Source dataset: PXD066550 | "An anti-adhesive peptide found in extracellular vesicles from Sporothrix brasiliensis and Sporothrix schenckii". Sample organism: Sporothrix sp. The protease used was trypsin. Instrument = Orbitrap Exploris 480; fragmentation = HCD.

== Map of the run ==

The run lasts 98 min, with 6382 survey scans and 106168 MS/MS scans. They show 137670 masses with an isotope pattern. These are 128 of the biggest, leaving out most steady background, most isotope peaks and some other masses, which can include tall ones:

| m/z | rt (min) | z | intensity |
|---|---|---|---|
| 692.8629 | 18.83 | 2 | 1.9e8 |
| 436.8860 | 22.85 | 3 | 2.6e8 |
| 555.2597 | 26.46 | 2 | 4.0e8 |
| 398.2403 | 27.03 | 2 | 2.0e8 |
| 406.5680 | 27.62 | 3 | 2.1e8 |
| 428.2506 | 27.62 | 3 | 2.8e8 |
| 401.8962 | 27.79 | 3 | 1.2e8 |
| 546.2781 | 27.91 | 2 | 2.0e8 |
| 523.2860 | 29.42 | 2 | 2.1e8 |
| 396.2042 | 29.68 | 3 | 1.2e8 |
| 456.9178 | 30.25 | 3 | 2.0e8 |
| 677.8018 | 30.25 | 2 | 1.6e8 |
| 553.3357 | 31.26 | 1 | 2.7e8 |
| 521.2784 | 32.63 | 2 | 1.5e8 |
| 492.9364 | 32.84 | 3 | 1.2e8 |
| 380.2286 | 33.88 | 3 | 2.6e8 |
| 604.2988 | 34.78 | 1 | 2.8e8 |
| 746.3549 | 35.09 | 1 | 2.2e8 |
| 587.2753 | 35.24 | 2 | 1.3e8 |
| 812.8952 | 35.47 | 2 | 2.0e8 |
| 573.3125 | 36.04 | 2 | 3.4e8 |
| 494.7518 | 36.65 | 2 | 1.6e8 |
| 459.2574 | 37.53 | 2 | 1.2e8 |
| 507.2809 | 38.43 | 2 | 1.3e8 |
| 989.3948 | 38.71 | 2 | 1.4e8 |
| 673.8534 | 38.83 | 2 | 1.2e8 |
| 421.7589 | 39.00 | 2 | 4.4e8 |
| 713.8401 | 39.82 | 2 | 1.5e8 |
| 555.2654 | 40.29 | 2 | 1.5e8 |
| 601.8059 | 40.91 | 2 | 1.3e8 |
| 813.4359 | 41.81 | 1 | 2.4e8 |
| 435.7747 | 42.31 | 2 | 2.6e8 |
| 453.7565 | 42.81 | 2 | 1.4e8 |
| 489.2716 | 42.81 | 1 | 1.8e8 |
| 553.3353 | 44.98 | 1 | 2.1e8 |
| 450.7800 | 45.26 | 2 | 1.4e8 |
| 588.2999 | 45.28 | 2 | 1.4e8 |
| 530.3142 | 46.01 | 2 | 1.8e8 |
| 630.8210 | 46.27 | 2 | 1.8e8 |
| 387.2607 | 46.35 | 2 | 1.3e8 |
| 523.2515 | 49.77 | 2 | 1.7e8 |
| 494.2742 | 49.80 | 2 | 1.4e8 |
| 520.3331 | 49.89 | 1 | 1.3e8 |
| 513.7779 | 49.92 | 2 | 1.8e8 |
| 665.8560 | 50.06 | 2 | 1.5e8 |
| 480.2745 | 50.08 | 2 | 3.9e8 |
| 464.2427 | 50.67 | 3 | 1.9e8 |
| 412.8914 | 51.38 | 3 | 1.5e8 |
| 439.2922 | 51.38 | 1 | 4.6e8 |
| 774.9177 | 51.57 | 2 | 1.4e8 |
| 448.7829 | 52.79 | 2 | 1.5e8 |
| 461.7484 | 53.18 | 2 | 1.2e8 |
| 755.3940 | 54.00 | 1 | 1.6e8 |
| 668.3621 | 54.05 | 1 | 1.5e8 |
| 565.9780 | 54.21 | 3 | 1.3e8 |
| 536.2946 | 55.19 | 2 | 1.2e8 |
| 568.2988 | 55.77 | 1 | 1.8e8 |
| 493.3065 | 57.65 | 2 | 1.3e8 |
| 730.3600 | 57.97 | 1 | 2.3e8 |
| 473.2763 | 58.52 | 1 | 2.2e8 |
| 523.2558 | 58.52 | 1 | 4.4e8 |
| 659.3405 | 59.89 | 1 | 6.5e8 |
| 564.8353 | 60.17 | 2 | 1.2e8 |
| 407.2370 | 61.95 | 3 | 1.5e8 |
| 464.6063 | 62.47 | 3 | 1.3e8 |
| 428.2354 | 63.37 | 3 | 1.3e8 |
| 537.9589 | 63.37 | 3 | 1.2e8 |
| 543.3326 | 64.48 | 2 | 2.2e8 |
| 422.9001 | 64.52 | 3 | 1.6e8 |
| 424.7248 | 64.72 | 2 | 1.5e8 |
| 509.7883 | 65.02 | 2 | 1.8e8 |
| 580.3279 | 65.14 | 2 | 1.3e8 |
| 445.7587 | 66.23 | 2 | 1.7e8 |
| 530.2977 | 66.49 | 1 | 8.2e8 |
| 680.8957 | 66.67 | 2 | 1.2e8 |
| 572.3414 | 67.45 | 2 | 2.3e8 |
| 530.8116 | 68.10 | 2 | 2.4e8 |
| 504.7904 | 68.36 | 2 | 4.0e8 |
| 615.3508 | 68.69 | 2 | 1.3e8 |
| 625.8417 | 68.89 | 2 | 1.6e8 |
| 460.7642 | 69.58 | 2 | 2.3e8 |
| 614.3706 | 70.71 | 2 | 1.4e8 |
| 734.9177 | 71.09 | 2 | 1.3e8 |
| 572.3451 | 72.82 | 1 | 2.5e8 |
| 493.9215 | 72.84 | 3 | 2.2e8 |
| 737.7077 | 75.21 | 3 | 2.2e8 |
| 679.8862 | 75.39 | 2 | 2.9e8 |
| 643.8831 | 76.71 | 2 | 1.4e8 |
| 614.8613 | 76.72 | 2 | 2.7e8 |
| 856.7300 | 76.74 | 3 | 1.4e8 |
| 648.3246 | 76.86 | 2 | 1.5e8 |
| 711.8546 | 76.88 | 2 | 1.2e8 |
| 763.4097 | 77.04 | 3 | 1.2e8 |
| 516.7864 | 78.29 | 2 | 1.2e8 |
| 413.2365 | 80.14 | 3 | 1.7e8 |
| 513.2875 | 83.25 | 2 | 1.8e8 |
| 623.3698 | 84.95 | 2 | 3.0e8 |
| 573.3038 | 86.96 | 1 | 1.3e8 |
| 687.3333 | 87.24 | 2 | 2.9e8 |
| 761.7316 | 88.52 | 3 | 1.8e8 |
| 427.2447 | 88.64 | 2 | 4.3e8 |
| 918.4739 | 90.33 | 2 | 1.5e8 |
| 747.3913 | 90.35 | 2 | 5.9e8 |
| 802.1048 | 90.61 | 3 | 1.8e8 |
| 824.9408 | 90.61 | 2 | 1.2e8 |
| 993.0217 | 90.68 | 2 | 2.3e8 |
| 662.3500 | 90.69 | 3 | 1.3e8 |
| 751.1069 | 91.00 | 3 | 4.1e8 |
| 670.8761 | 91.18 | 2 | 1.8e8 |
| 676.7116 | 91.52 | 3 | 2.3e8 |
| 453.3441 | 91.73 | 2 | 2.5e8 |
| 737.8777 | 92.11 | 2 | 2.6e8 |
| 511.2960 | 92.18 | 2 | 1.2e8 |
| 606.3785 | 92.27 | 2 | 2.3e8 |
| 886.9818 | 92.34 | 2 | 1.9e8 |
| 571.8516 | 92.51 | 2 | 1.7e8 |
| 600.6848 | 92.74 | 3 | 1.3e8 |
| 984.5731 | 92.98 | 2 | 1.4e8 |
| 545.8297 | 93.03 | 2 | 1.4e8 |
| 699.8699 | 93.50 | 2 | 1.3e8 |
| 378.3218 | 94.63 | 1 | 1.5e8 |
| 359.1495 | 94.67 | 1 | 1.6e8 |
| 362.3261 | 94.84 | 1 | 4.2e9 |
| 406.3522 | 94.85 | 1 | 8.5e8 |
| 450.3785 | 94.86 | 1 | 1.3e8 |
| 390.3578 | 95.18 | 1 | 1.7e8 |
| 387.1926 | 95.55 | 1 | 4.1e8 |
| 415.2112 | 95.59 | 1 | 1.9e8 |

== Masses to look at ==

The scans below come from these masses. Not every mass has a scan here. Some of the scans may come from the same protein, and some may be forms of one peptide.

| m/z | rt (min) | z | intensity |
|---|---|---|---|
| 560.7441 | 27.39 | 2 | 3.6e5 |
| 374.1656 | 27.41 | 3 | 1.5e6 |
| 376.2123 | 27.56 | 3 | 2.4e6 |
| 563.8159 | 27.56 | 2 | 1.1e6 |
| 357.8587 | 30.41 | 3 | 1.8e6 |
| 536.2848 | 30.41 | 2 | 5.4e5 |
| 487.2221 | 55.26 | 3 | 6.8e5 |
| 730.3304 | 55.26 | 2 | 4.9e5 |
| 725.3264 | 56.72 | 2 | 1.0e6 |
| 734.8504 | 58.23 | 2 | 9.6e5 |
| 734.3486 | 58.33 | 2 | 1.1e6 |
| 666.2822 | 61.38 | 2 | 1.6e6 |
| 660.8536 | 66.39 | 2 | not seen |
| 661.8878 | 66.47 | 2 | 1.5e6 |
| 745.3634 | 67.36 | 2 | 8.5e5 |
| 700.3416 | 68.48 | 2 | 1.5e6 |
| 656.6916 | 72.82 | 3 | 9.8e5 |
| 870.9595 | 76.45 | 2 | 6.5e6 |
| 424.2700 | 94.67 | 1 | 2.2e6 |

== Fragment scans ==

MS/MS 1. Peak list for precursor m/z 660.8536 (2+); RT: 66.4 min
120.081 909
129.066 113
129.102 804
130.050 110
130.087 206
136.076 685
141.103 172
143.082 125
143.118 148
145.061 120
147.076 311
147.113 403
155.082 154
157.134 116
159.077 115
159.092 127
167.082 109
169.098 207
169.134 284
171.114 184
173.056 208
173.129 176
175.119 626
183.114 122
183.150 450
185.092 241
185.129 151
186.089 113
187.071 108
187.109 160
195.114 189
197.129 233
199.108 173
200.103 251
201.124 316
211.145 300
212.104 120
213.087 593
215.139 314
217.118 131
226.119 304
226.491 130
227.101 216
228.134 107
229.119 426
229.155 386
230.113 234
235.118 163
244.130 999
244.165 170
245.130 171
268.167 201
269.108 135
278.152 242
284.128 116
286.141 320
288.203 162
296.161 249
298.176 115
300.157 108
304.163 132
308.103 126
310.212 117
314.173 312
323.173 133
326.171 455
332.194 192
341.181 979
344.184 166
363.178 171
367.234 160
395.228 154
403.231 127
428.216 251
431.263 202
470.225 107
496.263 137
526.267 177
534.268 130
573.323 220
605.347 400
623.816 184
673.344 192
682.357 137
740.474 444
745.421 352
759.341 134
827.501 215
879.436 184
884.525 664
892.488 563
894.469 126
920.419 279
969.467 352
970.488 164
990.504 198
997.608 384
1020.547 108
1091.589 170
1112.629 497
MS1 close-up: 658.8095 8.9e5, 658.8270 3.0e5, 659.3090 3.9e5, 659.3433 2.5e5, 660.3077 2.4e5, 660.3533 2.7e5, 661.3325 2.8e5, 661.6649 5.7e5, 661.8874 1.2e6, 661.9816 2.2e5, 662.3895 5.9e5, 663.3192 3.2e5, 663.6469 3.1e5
Peak assignments: 175.119 = y(1)+, 304.163 = y(2)+, 403.231 = y(3)+, 745.421 = y(6)+, 892.488 = y(7)+, 1020.547 = y(8)+, 1091.589 = y(9)+, 229.119 = b(2)+, 300.157 = b(3)+, 428.216 = b(4)+, 314.173 = y(5)-NH3++, 201.124 = a(2)+, 120.081 = F immonium
Candidate: LDAQFTQIVER with an M+1 precursor - 99%

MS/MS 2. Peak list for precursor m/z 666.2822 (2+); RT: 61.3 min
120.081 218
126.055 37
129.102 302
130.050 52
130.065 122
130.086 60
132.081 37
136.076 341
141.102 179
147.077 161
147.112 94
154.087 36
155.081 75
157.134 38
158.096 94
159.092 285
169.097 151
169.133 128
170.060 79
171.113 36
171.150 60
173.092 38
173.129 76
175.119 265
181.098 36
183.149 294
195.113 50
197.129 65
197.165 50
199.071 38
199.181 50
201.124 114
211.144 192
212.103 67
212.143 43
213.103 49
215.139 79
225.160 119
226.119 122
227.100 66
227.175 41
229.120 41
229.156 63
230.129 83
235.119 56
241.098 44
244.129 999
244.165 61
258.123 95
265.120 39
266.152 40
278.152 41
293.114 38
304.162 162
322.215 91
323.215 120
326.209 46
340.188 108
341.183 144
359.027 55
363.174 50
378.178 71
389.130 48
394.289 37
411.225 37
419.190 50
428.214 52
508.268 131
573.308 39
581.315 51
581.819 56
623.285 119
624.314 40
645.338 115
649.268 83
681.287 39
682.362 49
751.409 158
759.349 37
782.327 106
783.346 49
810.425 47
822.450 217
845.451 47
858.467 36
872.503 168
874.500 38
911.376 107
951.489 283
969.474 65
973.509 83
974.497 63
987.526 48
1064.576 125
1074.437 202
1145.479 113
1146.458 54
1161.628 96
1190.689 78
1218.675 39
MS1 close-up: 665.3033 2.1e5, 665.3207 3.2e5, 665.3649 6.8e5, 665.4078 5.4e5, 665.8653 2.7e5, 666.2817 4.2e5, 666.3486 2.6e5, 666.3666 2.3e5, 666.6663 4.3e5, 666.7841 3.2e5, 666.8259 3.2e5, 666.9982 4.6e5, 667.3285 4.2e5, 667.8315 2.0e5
Peak assignments: 175.119 = y(1)+, 304.162 = y(2)+, 419.190 = y(3)+, 681.287 = y(5)+, 782.327 = y(6)+, 911.376 = y(7)+, 1074.437 = y(8)+, 1145.479 = y(9)+, 258.123 = b(2)+, 230.129 = a(2)+, 120.081 = F immonium, 136.076 = Y immonium, 159.092 = W immonium
Candidate: WAYETFDDER - 99%

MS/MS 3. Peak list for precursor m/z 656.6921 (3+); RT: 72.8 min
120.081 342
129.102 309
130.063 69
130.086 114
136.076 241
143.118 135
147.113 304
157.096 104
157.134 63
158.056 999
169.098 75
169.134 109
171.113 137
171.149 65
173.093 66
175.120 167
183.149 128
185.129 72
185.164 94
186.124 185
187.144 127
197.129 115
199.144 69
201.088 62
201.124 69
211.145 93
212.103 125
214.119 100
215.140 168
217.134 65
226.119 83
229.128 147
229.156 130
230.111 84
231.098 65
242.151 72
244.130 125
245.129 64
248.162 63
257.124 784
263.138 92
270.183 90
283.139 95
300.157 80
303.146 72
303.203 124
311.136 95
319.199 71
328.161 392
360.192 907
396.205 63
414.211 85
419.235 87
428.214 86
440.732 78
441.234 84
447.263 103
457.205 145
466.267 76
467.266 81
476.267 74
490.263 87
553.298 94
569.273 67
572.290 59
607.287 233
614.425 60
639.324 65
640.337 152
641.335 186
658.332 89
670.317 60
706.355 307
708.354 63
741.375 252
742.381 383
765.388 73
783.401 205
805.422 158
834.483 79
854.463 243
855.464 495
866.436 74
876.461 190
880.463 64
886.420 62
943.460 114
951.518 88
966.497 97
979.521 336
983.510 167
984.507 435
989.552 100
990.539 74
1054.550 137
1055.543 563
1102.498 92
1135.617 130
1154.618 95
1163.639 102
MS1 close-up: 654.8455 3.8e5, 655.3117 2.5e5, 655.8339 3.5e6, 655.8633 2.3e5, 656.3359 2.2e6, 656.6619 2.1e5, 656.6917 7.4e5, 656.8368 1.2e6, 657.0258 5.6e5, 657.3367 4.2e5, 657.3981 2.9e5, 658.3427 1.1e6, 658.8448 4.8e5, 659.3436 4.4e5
Peak assignments: 147.113 = y(1)+, 248.162 = y(2)+, 319.199 = y(3)+, 447.263 = y(5)+, 607.287 = y(6)+, 706.355 = y(7)+, 805.422 = y(8)+, 876.461 = y(9)+, 989.552 = y(10)+, 215.140 = b(2)+, 783.401 = b(7)+, 880.463 = b(8)+, 440.732 = b(8)++, 979.521 = b(9)+, 490.263 = b(9)++, 1163.639 = b(11)+, 129.102 = y(1)-H2O+, 130.086 = y(1)-NH3+, 197.129 = b(2)-H2O+, 765.388 = b(7)-H2O+, 187.144 = a(2)+, 441.234 = b(8)++ iso1
Candidate: LTAERPDPVLAVVC[Carbamidomethyl]GAATK - 99%

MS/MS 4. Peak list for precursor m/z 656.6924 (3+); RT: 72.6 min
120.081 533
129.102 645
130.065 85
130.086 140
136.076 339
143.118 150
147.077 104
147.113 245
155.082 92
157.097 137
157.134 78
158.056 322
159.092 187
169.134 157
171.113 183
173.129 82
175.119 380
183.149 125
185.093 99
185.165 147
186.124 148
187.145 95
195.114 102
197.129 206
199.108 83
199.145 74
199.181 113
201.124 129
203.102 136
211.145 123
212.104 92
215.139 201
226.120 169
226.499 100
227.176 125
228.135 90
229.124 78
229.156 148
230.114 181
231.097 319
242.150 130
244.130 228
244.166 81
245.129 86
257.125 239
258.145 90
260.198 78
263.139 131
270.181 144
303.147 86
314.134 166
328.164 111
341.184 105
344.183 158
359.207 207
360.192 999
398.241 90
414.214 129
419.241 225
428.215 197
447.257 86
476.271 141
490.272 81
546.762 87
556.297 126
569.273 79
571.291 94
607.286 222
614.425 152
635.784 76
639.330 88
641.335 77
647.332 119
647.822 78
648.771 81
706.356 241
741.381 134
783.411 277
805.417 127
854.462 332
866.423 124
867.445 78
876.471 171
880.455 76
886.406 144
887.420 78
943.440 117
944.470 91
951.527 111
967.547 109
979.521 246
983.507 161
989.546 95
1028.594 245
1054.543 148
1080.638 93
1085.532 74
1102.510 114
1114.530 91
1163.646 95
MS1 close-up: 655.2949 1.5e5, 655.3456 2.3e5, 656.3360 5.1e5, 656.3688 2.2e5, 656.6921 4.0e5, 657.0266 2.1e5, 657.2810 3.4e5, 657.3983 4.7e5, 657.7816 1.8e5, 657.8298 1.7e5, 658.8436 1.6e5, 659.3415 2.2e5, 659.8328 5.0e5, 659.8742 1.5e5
Same precursor as scan 3 and at about the same time. Shared peaks include scan 3's b(9)+, b(11)+, y(1)+, y(5)+, y(6)+, y(7)+, y(8)+ and y(10)+.
Peak assignments: 147.113 = y(1)+, 447.257 = y(5)+, 607.286 = y(6)+, 706.356 = y(7)+, 805.417 = y(8)+, 989.546 = y(10)+, 215.139 = b(2)+, 880.455 = b(8)+, 979.521 = b(9)+, 1163.646 = b(11)+, 129.102 = y(1)-H2O+, 130.086 = y(1)-NH3+, 197.129 = b(2)-H2O+, 187.145 = a(2)+, 951.527 = a(9)+
Candidate: LTAERPDPVLAVVC[Carbamidomethyl]GAATK - 99%

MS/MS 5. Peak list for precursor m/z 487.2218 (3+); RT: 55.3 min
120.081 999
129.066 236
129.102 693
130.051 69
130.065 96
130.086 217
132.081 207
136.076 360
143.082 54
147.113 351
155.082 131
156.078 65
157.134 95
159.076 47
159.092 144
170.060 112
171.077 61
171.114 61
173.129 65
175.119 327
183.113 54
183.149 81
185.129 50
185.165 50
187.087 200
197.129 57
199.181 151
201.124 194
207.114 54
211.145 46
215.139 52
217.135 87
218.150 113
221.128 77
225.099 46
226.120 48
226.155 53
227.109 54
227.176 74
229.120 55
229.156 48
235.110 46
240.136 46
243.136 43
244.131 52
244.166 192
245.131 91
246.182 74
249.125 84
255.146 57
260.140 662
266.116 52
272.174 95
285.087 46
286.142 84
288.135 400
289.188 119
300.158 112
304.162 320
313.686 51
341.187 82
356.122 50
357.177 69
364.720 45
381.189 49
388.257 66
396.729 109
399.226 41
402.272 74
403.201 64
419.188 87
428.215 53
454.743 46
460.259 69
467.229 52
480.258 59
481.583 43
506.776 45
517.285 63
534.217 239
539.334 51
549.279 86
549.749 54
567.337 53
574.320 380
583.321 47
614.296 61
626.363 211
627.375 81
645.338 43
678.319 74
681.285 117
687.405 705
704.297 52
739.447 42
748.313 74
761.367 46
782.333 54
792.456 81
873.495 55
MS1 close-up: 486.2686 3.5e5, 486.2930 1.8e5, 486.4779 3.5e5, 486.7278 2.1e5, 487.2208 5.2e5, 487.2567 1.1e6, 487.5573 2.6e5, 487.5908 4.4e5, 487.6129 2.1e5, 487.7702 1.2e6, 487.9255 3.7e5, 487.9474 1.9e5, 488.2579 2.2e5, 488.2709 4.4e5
Compared with scan 2, this peptide measures about 128.09 Da heavier. Shared peaks include scan 2's y(1)+, y(2)+, y(3)+, y(5)+ and y(6)+.
Peak assignments: 175.119 = y(1)+, 304.162 = y(2)+, 419.188 = y(3)+, 534.217 = y(4)+, 681.285 = y(5)+, 782.333 = y(6)+, 549.279 = b(4)+, 761.367 = b(6)-H2O+, 381.189 = b(6)-H2O++, 120.081 = F immonium, 136.076 = Y immonium, 159.092 = W immonium
Candidate: KWAYETFDDER - 99%

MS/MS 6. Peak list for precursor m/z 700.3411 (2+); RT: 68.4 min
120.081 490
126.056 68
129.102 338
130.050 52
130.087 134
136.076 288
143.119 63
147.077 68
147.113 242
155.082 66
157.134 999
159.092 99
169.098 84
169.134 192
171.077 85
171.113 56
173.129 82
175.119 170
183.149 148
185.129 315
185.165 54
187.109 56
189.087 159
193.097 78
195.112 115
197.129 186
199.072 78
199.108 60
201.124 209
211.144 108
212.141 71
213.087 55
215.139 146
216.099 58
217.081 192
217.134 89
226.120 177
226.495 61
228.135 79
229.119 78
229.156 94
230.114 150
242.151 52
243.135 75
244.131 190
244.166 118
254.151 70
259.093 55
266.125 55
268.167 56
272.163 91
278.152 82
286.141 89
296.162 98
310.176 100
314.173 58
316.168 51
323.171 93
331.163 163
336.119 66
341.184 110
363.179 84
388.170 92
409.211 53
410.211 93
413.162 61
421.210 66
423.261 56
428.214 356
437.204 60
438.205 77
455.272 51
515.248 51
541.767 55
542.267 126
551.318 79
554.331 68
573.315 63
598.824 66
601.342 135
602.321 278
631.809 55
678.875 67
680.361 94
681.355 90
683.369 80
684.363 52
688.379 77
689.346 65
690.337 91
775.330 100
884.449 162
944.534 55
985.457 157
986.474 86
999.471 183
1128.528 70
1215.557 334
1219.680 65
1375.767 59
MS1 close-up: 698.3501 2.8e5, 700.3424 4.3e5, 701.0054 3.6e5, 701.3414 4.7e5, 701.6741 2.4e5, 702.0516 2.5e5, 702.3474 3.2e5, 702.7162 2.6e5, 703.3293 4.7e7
Peak assignments: 147.113 = y(1)+, 310.176 = y(2)+, 423.261 = y(3)+, 551.318 = y(4)+, 680.361 = y(5)+, 884.449 = y(7)+, 999.471 = y(8)+, 1128.528 = y(9)+, 1215.557 = y(10)+, 185.129 = b(2)+, 272.163 = b(3)+, 129.102 = y(1)-H2O+, 130.087 = y(1)-NH3+, 254.151 = b(3)-H2O+, 157.134 = a(2)+, 244.166 = a(3)+, 120.081 = F immonium, 136.076 = Y immonium
Candidate: AISEDGFEQLYK - 99%

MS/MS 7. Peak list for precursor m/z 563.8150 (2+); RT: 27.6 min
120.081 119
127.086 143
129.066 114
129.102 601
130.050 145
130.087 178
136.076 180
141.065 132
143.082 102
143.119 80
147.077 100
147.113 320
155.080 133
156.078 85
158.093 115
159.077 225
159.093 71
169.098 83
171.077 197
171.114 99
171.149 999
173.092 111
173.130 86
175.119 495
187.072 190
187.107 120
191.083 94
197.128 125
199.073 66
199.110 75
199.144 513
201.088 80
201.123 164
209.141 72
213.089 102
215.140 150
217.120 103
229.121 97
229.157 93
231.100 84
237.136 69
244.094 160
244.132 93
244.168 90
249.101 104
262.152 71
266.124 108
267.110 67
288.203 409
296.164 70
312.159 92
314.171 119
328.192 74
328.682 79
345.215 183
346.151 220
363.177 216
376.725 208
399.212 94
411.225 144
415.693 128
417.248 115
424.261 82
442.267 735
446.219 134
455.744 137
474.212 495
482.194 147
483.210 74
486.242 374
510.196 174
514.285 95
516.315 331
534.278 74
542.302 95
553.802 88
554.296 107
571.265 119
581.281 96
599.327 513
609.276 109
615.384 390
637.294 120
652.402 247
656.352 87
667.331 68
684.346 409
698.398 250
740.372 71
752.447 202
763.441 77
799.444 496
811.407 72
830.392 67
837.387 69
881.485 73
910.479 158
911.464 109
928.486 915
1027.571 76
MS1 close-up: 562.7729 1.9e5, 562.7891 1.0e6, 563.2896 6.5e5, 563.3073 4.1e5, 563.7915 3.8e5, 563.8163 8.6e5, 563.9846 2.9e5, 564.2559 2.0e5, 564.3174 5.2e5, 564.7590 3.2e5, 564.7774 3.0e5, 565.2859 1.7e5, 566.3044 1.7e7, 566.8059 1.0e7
Peak assignments: 175.119 = y(1)+, 262.152 = y(2)+, 399.212 = y(3)+, 486.242 = y(4)+, 599.327 = y(5)+, 698.398 = y(6)+, 799.444 = y(7)+, 928.486 = y(8)+, 514.285 = y(9)++, 199.144 = b(2)+, 328.192 = b(3)+, 158.093 = y(1)-NH3+, 910.479 = y(8)-H2O+, 911.464 = y(8)-NH3+, 455.744 = y(8)-H2O++, 411.225 = b(4)-H2O+, 171.149 = a(2)+
Candidate: VVETVLSHSR - 99%

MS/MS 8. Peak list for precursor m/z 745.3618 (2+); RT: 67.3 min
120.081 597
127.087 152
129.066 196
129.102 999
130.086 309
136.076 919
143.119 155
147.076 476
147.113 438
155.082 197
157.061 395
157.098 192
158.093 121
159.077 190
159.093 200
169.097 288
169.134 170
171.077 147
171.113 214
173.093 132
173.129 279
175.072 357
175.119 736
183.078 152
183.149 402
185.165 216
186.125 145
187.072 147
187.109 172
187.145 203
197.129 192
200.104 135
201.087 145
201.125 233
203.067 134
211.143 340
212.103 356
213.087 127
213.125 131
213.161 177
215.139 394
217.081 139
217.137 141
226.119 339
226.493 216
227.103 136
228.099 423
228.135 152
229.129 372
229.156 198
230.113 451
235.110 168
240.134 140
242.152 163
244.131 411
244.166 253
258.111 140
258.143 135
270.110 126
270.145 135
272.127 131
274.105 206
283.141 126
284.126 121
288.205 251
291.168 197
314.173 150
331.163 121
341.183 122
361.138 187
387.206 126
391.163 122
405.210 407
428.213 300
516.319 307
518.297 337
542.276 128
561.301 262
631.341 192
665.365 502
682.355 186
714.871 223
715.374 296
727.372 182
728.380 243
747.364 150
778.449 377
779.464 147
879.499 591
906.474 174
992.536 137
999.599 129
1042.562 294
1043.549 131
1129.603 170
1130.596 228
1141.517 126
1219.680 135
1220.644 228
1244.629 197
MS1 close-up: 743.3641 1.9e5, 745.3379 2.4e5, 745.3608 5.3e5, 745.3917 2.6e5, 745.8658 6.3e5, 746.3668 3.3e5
Peak assignments: 147.113 = y(1)+, 291.168 = y(3)+, 405.210 = y(4)+, 518.297 = y(5)+, 665.365 = y(6)+, 778.449 = y(7)+, 879.499 = y(8)+, 1042.562 = y(9)+, 1129.603 = y(10)+, 1244.629 = y(11)+, 175.072 = b(2)+, 361.138 = b(4)+, 129.102 = y(1)-H2O+, 130.086 = y(1)-NH3+, 387.206 = y(4)-H2O+, 157.061 = b(2)-H2O+, 228.099 = b(3)-H2O+, 147.076 = a(2)+, 274.105 = internal-SAD, 120.081 = F immonium, 136.076 = Y immonium
Candidate: SSADSYTLFINGSK - 99%

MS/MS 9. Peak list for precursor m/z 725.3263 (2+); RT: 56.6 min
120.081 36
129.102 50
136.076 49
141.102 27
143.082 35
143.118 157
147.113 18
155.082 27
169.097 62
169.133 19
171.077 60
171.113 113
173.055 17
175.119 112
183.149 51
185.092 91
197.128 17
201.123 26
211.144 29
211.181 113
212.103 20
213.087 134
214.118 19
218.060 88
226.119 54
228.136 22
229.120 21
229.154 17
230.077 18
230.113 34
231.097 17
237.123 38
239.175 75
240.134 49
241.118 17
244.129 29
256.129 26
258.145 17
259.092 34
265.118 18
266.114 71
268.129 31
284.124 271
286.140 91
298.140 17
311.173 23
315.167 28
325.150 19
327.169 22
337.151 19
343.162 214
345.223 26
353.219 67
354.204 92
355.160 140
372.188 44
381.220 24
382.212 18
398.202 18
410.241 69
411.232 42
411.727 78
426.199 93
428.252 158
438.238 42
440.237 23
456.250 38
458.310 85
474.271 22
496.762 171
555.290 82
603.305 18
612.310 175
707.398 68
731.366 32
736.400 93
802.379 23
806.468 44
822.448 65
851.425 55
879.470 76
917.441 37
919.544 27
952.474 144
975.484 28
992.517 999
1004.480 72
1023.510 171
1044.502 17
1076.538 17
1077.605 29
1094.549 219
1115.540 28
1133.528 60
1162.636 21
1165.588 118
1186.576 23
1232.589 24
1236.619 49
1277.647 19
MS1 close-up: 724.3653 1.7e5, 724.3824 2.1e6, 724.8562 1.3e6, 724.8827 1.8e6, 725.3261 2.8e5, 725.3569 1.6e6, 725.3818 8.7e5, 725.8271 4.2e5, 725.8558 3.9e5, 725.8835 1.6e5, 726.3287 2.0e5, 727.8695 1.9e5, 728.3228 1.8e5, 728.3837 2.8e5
Peak assignments: 175.119 = y(1)+, 474.271 = y(4)+, 603.305 = y(5)+, 731.366 = y(6)+, 917.441 = y(7)+, 1004.480 = y(8)+, 1133.528 = y(9)+, 1232.589 = y(10)+, 218.060 = b(2)+, 456.250 = y(4)-H2O+
Candidate: GC[Carbamidomethyl]VESWQEGLER - 90%
Further peaks fit a co-eluting peptide: DPAAAATDYDIAVR (2+), giving 213.087 = b(2)+, 284.124 = b(3)+, 345.223 = y(3)+, 355.160 = b(4)+, 426.199 = b(5)+, 458.310 = y(4)+, 736.400 = y(6)+, 851.425 = y(7)+, 952.474 = y(8)+, 1023.510 = y(9)+, 1094.549 = y(10)+, 1165.588 = y(11)+, 1236.619 = y(12)+

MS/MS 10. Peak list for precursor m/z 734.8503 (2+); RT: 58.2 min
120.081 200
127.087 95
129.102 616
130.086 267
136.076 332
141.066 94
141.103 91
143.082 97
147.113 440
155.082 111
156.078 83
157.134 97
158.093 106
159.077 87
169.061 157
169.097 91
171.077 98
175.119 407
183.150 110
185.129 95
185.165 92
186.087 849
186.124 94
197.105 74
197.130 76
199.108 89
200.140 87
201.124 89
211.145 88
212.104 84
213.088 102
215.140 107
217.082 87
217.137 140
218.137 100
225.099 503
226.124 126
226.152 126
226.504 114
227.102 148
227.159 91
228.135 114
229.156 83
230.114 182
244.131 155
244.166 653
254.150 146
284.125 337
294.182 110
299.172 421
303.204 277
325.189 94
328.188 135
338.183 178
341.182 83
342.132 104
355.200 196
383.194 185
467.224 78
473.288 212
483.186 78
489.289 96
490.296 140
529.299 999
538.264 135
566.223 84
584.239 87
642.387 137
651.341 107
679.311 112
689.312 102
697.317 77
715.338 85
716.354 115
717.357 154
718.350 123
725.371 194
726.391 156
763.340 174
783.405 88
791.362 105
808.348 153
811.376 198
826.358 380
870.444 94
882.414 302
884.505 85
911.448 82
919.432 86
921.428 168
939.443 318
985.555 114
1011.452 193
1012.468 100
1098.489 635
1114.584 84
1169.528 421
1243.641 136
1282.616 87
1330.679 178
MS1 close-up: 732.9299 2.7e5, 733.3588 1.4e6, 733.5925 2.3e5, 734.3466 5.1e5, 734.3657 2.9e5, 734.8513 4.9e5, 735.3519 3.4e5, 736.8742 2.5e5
Peak assignments: 175.119 = y(1)+, 338.183 = y(2)+, 467.224 = y(3)+, 538.264 = y(4)+, 651.341 = y(5)+, 811.376 = y(6)+, 882.414 = y(7)+, 1011.452 = y(8)+, 1098.489 = y(9)+, 1169.528 = y(10)+, 1282.616 = y(11)+, 186.087 = b(2)+, 299.172 = b(3)+, 169.061 = b(2)-NH3+, 158.093 = a(2)+, 136.076 = Y immonium
Candidate: ANLASEAC[Carbamidomethyl]IAEYR with an M+1 precursor - 99%

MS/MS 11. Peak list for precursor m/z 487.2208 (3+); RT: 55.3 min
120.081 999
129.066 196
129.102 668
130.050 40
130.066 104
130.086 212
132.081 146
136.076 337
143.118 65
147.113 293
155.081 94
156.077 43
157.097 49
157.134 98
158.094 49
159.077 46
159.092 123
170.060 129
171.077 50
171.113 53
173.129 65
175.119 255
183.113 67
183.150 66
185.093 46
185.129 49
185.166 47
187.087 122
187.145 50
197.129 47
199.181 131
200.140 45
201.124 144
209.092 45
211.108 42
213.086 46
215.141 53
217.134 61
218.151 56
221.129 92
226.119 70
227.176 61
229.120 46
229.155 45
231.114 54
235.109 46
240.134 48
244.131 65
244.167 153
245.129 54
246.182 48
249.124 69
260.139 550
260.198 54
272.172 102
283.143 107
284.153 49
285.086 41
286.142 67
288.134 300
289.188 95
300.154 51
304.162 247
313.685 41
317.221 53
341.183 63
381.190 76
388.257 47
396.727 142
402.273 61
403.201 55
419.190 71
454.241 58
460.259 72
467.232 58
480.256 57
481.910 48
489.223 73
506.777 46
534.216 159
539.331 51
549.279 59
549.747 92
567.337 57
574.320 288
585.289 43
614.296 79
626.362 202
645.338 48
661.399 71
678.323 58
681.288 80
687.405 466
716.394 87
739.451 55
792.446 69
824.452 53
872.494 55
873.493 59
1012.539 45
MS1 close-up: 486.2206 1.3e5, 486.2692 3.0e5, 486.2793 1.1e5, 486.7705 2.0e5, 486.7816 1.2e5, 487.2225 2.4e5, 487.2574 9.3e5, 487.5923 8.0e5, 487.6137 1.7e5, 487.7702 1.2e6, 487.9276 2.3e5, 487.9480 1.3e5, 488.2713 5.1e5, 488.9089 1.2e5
The same precursor as scan 5 and at about the same time. Shared peaks include that scan's b(4)+, y(1)+, y(2)+, y(3)+, y(4)+ and y(5)+.
Peak assignments: 175.119 = y(1)+, 304.162 = y(2)+, 419.190 = y(3)+, 534.216 = y(4)+, 681.288 = y(5)+, 158.094 = b(2)++, 549.279 = b(4)+, 678.323 = b(5)+, 381.190 = b(6)-H2O++, 120.081 = F immonium, 136.076 = Y immonium, 159.092 = W immonium
Candidate: KWAYETFDDER - 99%

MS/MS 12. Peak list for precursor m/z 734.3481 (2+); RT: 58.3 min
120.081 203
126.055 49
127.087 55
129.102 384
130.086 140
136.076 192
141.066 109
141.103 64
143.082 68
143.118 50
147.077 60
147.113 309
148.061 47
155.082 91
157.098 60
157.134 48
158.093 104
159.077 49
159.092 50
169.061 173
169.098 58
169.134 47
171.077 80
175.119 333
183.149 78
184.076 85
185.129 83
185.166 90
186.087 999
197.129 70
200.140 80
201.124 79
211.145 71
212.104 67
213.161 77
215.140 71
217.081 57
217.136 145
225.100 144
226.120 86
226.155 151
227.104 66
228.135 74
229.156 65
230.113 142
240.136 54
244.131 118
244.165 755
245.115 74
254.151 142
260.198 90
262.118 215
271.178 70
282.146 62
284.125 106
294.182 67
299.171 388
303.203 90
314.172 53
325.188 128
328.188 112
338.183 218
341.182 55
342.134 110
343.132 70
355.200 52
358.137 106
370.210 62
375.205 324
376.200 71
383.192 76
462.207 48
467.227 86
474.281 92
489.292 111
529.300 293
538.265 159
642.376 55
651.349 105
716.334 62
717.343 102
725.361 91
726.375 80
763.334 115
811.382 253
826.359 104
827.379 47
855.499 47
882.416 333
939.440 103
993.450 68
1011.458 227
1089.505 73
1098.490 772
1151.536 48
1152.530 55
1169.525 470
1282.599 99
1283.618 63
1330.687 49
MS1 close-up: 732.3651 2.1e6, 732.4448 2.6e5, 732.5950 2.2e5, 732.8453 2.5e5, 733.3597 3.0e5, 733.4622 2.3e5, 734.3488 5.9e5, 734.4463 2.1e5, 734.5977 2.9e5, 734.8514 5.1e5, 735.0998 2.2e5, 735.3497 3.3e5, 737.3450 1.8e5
Peak assignments: 175.119 = y(1)+, 338.183 = y(2)+, 467.227 = y(3)+, 538.265 = y(4)+, 651.349 = y(5)+, 811.382 = y(6)+, 882.416 = y(7)+, 1011.458 = y(8)+, 1098.490 = y(9)+, 1169.525 = y(10)+, 1282.599 = y(11)+, 186.087 = b(2)+, 299.171 = b(3)+, 370.210 = b(4)+, 993.450 = y(8)-H2O+, 169.061 = b(2)-NH3+, 282.146 = b(3)-NH3+, 158.093 = a(2)+, 271.178 = a(3)+, 314.172 = internal-IAE, 136.076 = Y immonium
Candidate: ANLASEAC[Carbamidomethyl]IAEYR - 99%

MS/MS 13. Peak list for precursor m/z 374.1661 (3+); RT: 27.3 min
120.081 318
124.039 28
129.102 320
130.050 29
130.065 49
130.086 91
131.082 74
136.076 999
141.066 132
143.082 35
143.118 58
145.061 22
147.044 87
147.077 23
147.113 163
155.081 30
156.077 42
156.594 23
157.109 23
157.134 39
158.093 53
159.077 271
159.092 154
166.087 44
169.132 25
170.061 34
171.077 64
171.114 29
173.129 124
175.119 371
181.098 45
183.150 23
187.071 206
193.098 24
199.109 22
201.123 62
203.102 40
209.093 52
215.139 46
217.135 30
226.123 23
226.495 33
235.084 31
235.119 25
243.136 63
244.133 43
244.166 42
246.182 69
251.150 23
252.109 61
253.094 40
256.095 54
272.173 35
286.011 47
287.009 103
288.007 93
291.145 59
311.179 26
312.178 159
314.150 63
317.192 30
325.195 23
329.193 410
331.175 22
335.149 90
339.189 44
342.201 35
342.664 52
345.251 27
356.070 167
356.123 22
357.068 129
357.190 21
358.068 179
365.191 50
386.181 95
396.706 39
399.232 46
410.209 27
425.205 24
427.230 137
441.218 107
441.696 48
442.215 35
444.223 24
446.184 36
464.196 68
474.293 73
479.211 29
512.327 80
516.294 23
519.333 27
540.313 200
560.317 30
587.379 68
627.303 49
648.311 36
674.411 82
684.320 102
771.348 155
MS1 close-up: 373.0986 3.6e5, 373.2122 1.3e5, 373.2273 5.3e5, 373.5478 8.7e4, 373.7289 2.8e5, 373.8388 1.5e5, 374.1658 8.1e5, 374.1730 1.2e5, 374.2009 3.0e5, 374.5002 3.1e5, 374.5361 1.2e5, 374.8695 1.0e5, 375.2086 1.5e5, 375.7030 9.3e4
Peak assignments: 175.119 = y(1)+, 312.178 = y(2)+, 156.594 = y(2)++, 441.218 = y(3)+, 627.303 = y(4)+, 314.150 = y(4)++, 684.320 = y(5)+, 342.664 = y(5)++, 771.348 = y(6)+, 386.181 = y(6)++, 479.211 = y(8)++, 157.109 = y(1)-H2O+, 158.093 = y(1)-NH3+, 441.696 = y(7)-H2O++, 193.098 = a(2)+, 136.076 = Y immonium, 159.092 = W immonium
Candidate: YGESGWEHR - 99%

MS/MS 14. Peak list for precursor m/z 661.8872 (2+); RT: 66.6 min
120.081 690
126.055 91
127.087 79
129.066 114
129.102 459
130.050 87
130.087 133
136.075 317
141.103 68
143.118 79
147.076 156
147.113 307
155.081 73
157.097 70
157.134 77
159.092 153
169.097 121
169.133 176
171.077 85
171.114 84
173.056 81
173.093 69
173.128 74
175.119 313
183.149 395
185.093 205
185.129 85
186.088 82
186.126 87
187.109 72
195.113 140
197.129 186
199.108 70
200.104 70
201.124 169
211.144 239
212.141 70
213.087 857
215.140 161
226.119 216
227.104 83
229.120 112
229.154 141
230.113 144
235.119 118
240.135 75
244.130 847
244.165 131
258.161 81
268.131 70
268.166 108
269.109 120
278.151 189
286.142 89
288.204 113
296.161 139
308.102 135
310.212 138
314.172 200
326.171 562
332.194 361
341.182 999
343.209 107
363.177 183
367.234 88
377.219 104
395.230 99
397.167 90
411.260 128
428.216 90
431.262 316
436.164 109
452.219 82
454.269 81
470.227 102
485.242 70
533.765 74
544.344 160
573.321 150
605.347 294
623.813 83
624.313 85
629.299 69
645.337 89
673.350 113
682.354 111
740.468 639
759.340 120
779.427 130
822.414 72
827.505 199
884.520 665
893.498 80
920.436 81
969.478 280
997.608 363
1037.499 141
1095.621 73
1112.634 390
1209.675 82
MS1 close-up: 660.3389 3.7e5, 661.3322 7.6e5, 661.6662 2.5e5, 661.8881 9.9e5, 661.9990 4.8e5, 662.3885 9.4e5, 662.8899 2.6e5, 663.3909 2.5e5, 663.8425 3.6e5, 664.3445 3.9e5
Peak assignments: 147.113 = y(1)+, 332.194 = y(3)+, 431.262 = y(4)+, 544.344 = y(5)+, 740.468 = y(7)+, 827.505 = y(8)+, 884.520 = y(9)+, 997.608 = y(10)+, 1112.634 = y(11)+, 1209.675 = y(12)+, 605.347 = y(12)++, 211.144 = b(2)+, 326.171 = b(3)+, 779.427 = b(8)+, 129.102 = y(1)-H2O+, 130.087 = y(1)-NH3+, 1095.621 = y(11)-NH3+, 183.149 = a(2)+, 286.142 = internal-DLG, 310.212 = internal-PVI, 341.182 = internal-GSPV, 470.227 = internal-PDLGS
Candidate: LPDLGSPVIVGQK - 99%

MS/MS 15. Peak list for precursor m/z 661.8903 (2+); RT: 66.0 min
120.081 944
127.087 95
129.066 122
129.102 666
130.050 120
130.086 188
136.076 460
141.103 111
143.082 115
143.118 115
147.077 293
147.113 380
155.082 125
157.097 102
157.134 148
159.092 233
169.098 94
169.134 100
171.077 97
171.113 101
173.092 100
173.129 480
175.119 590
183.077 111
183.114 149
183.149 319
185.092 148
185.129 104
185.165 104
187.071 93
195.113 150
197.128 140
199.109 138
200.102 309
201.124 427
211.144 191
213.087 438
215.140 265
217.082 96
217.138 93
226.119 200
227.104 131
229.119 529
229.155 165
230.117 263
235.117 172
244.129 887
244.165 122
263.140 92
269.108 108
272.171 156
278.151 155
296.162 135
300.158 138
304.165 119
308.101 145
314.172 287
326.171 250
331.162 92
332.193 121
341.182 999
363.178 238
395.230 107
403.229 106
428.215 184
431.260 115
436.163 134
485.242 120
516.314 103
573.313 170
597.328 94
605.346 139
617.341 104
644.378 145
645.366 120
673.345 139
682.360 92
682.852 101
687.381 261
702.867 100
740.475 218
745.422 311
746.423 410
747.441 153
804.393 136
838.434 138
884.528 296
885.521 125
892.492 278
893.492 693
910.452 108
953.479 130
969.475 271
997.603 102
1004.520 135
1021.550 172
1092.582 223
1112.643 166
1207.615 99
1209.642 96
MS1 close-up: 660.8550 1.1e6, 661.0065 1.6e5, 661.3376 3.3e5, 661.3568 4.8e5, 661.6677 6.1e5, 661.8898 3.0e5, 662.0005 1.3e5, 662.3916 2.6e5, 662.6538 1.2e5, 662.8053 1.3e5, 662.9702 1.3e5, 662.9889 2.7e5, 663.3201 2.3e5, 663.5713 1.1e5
Same precursor as scan 14. Recurring here: that scan's b(3)+, y(1)+, y(3)+, y(4)+, y(7)+, y(9)+, y(10)+ and y(12)++.
Peak assignments: 147.113 = y(1)+, 332.193 = y(3)+, 431.260 = y(4)+, 740.475 = y(7)+, 884.528 = y(9)+, 997.603 = y(10)+, 605.346 = y(12)++, 211.144 = b(2)+, 326.171 = b(3)+, 129.102 = y(1)-H2O+, 130.086 = y(1)-NH3+, 183.149 = a(2)+
Candidate: LPDLGSPVIVGQK - 90%

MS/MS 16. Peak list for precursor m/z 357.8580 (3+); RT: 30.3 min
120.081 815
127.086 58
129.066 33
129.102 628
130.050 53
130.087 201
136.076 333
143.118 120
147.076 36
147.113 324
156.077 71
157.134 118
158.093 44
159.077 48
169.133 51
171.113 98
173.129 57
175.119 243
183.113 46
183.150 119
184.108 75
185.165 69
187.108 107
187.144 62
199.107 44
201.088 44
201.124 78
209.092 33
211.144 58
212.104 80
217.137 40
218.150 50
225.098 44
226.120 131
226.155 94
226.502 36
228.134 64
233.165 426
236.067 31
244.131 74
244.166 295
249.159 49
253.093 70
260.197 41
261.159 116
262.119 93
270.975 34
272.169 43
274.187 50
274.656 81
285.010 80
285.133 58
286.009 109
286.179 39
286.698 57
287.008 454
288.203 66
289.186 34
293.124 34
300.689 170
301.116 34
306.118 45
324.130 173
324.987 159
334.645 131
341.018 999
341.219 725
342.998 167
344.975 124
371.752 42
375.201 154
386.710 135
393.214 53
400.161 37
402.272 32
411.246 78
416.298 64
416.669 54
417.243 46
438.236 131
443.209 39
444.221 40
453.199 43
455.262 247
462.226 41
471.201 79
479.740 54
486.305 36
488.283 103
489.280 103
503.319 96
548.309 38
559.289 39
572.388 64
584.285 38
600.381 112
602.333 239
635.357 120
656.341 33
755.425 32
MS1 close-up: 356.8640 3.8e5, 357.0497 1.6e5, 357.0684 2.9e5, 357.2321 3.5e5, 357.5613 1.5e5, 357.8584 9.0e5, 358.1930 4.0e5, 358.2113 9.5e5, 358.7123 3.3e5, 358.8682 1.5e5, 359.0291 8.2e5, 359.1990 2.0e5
Peak assignments: 147.113 = y(1)+, 261.159 = y(2)+, 375.201 = y(4)+, 488.283 = y(5)+, 635.357 = y(6)+, 386.710 = y(7)++, 444.221 = y(8)++, 479.740 = y(9)++, 584.285 = b(5)+, 129.102 = y(1)-H2O+, 130.087 = y(1)-NH3+, 244.131 = y(2)-NH3+, 157.134 = a(2)+, 120.081 = F immonium
Candidate: LADHFIGGNK - 99%

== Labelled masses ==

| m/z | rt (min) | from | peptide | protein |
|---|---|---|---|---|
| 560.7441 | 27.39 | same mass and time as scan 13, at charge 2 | YGESGWEHR | ACC1 |
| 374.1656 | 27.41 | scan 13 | YGESGWEHR | ACC1 |
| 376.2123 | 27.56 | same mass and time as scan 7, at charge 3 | VVETVLSHSR | ACC1 |
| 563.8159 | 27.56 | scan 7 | VVETVLSHSR | ACC1 |
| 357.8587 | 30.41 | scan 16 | LADHFIGGNK | ACC1 |
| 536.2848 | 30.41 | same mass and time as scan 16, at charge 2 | LADHFIGGNK | ACC1 |
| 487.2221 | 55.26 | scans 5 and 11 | KWAYETFDDER | ACC1 |
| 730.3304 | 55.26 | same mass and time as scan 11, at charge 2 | KWAYETFDDER | ACC1 |
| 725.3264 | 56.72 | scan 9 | GC[Carbamidomethyl]VESWQEGLER | ACC1 |
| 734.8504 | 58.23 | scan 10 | ANLASEAC[Carbamidomethyl]IAEYR with an M+1 precursor | ACC1 |
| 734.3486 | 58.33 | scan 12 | ANLASEAC[Carbamidomethyl]IAEYR | ACC1 |
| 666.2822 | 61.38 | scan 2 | WAYETFDDER | ACC1 |
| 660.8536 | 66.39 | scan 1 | LDAQFTQIVER with an M+1 precursor | ACC1 |
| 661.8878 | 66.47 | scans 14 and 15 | LPDLGSPVIVGQK | ACC1 |
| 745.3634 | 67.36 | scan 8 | SSADSYTLFINGSK | ACC1 |
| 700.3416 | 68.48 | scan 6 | AISEDGFEQLYK | ACC1 |
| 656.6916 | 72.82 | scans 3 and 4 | LTAERPDPVLAVVC[Carbamidomethyl]GAATK | ACC1 |
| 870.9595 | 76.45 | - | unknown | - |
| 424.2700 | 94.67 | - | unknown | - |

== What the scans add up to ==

- Scans 1, 2, 3, 4, 5, 6, 7, 8, 9, 10, 11, 12, 13, 14, 15 and 16: 12 peptides of Acetyl-coenzyme-A carboxylase (ACC1, A0ABP0B0D5, Sporothrix eucalyptigena). These scans cover residues 33-42, 85-95, 234-245, 269-280, 574-605, 641-654, 789-801, 862-872, 969-978 and 1061-1069 of its 2296 residues.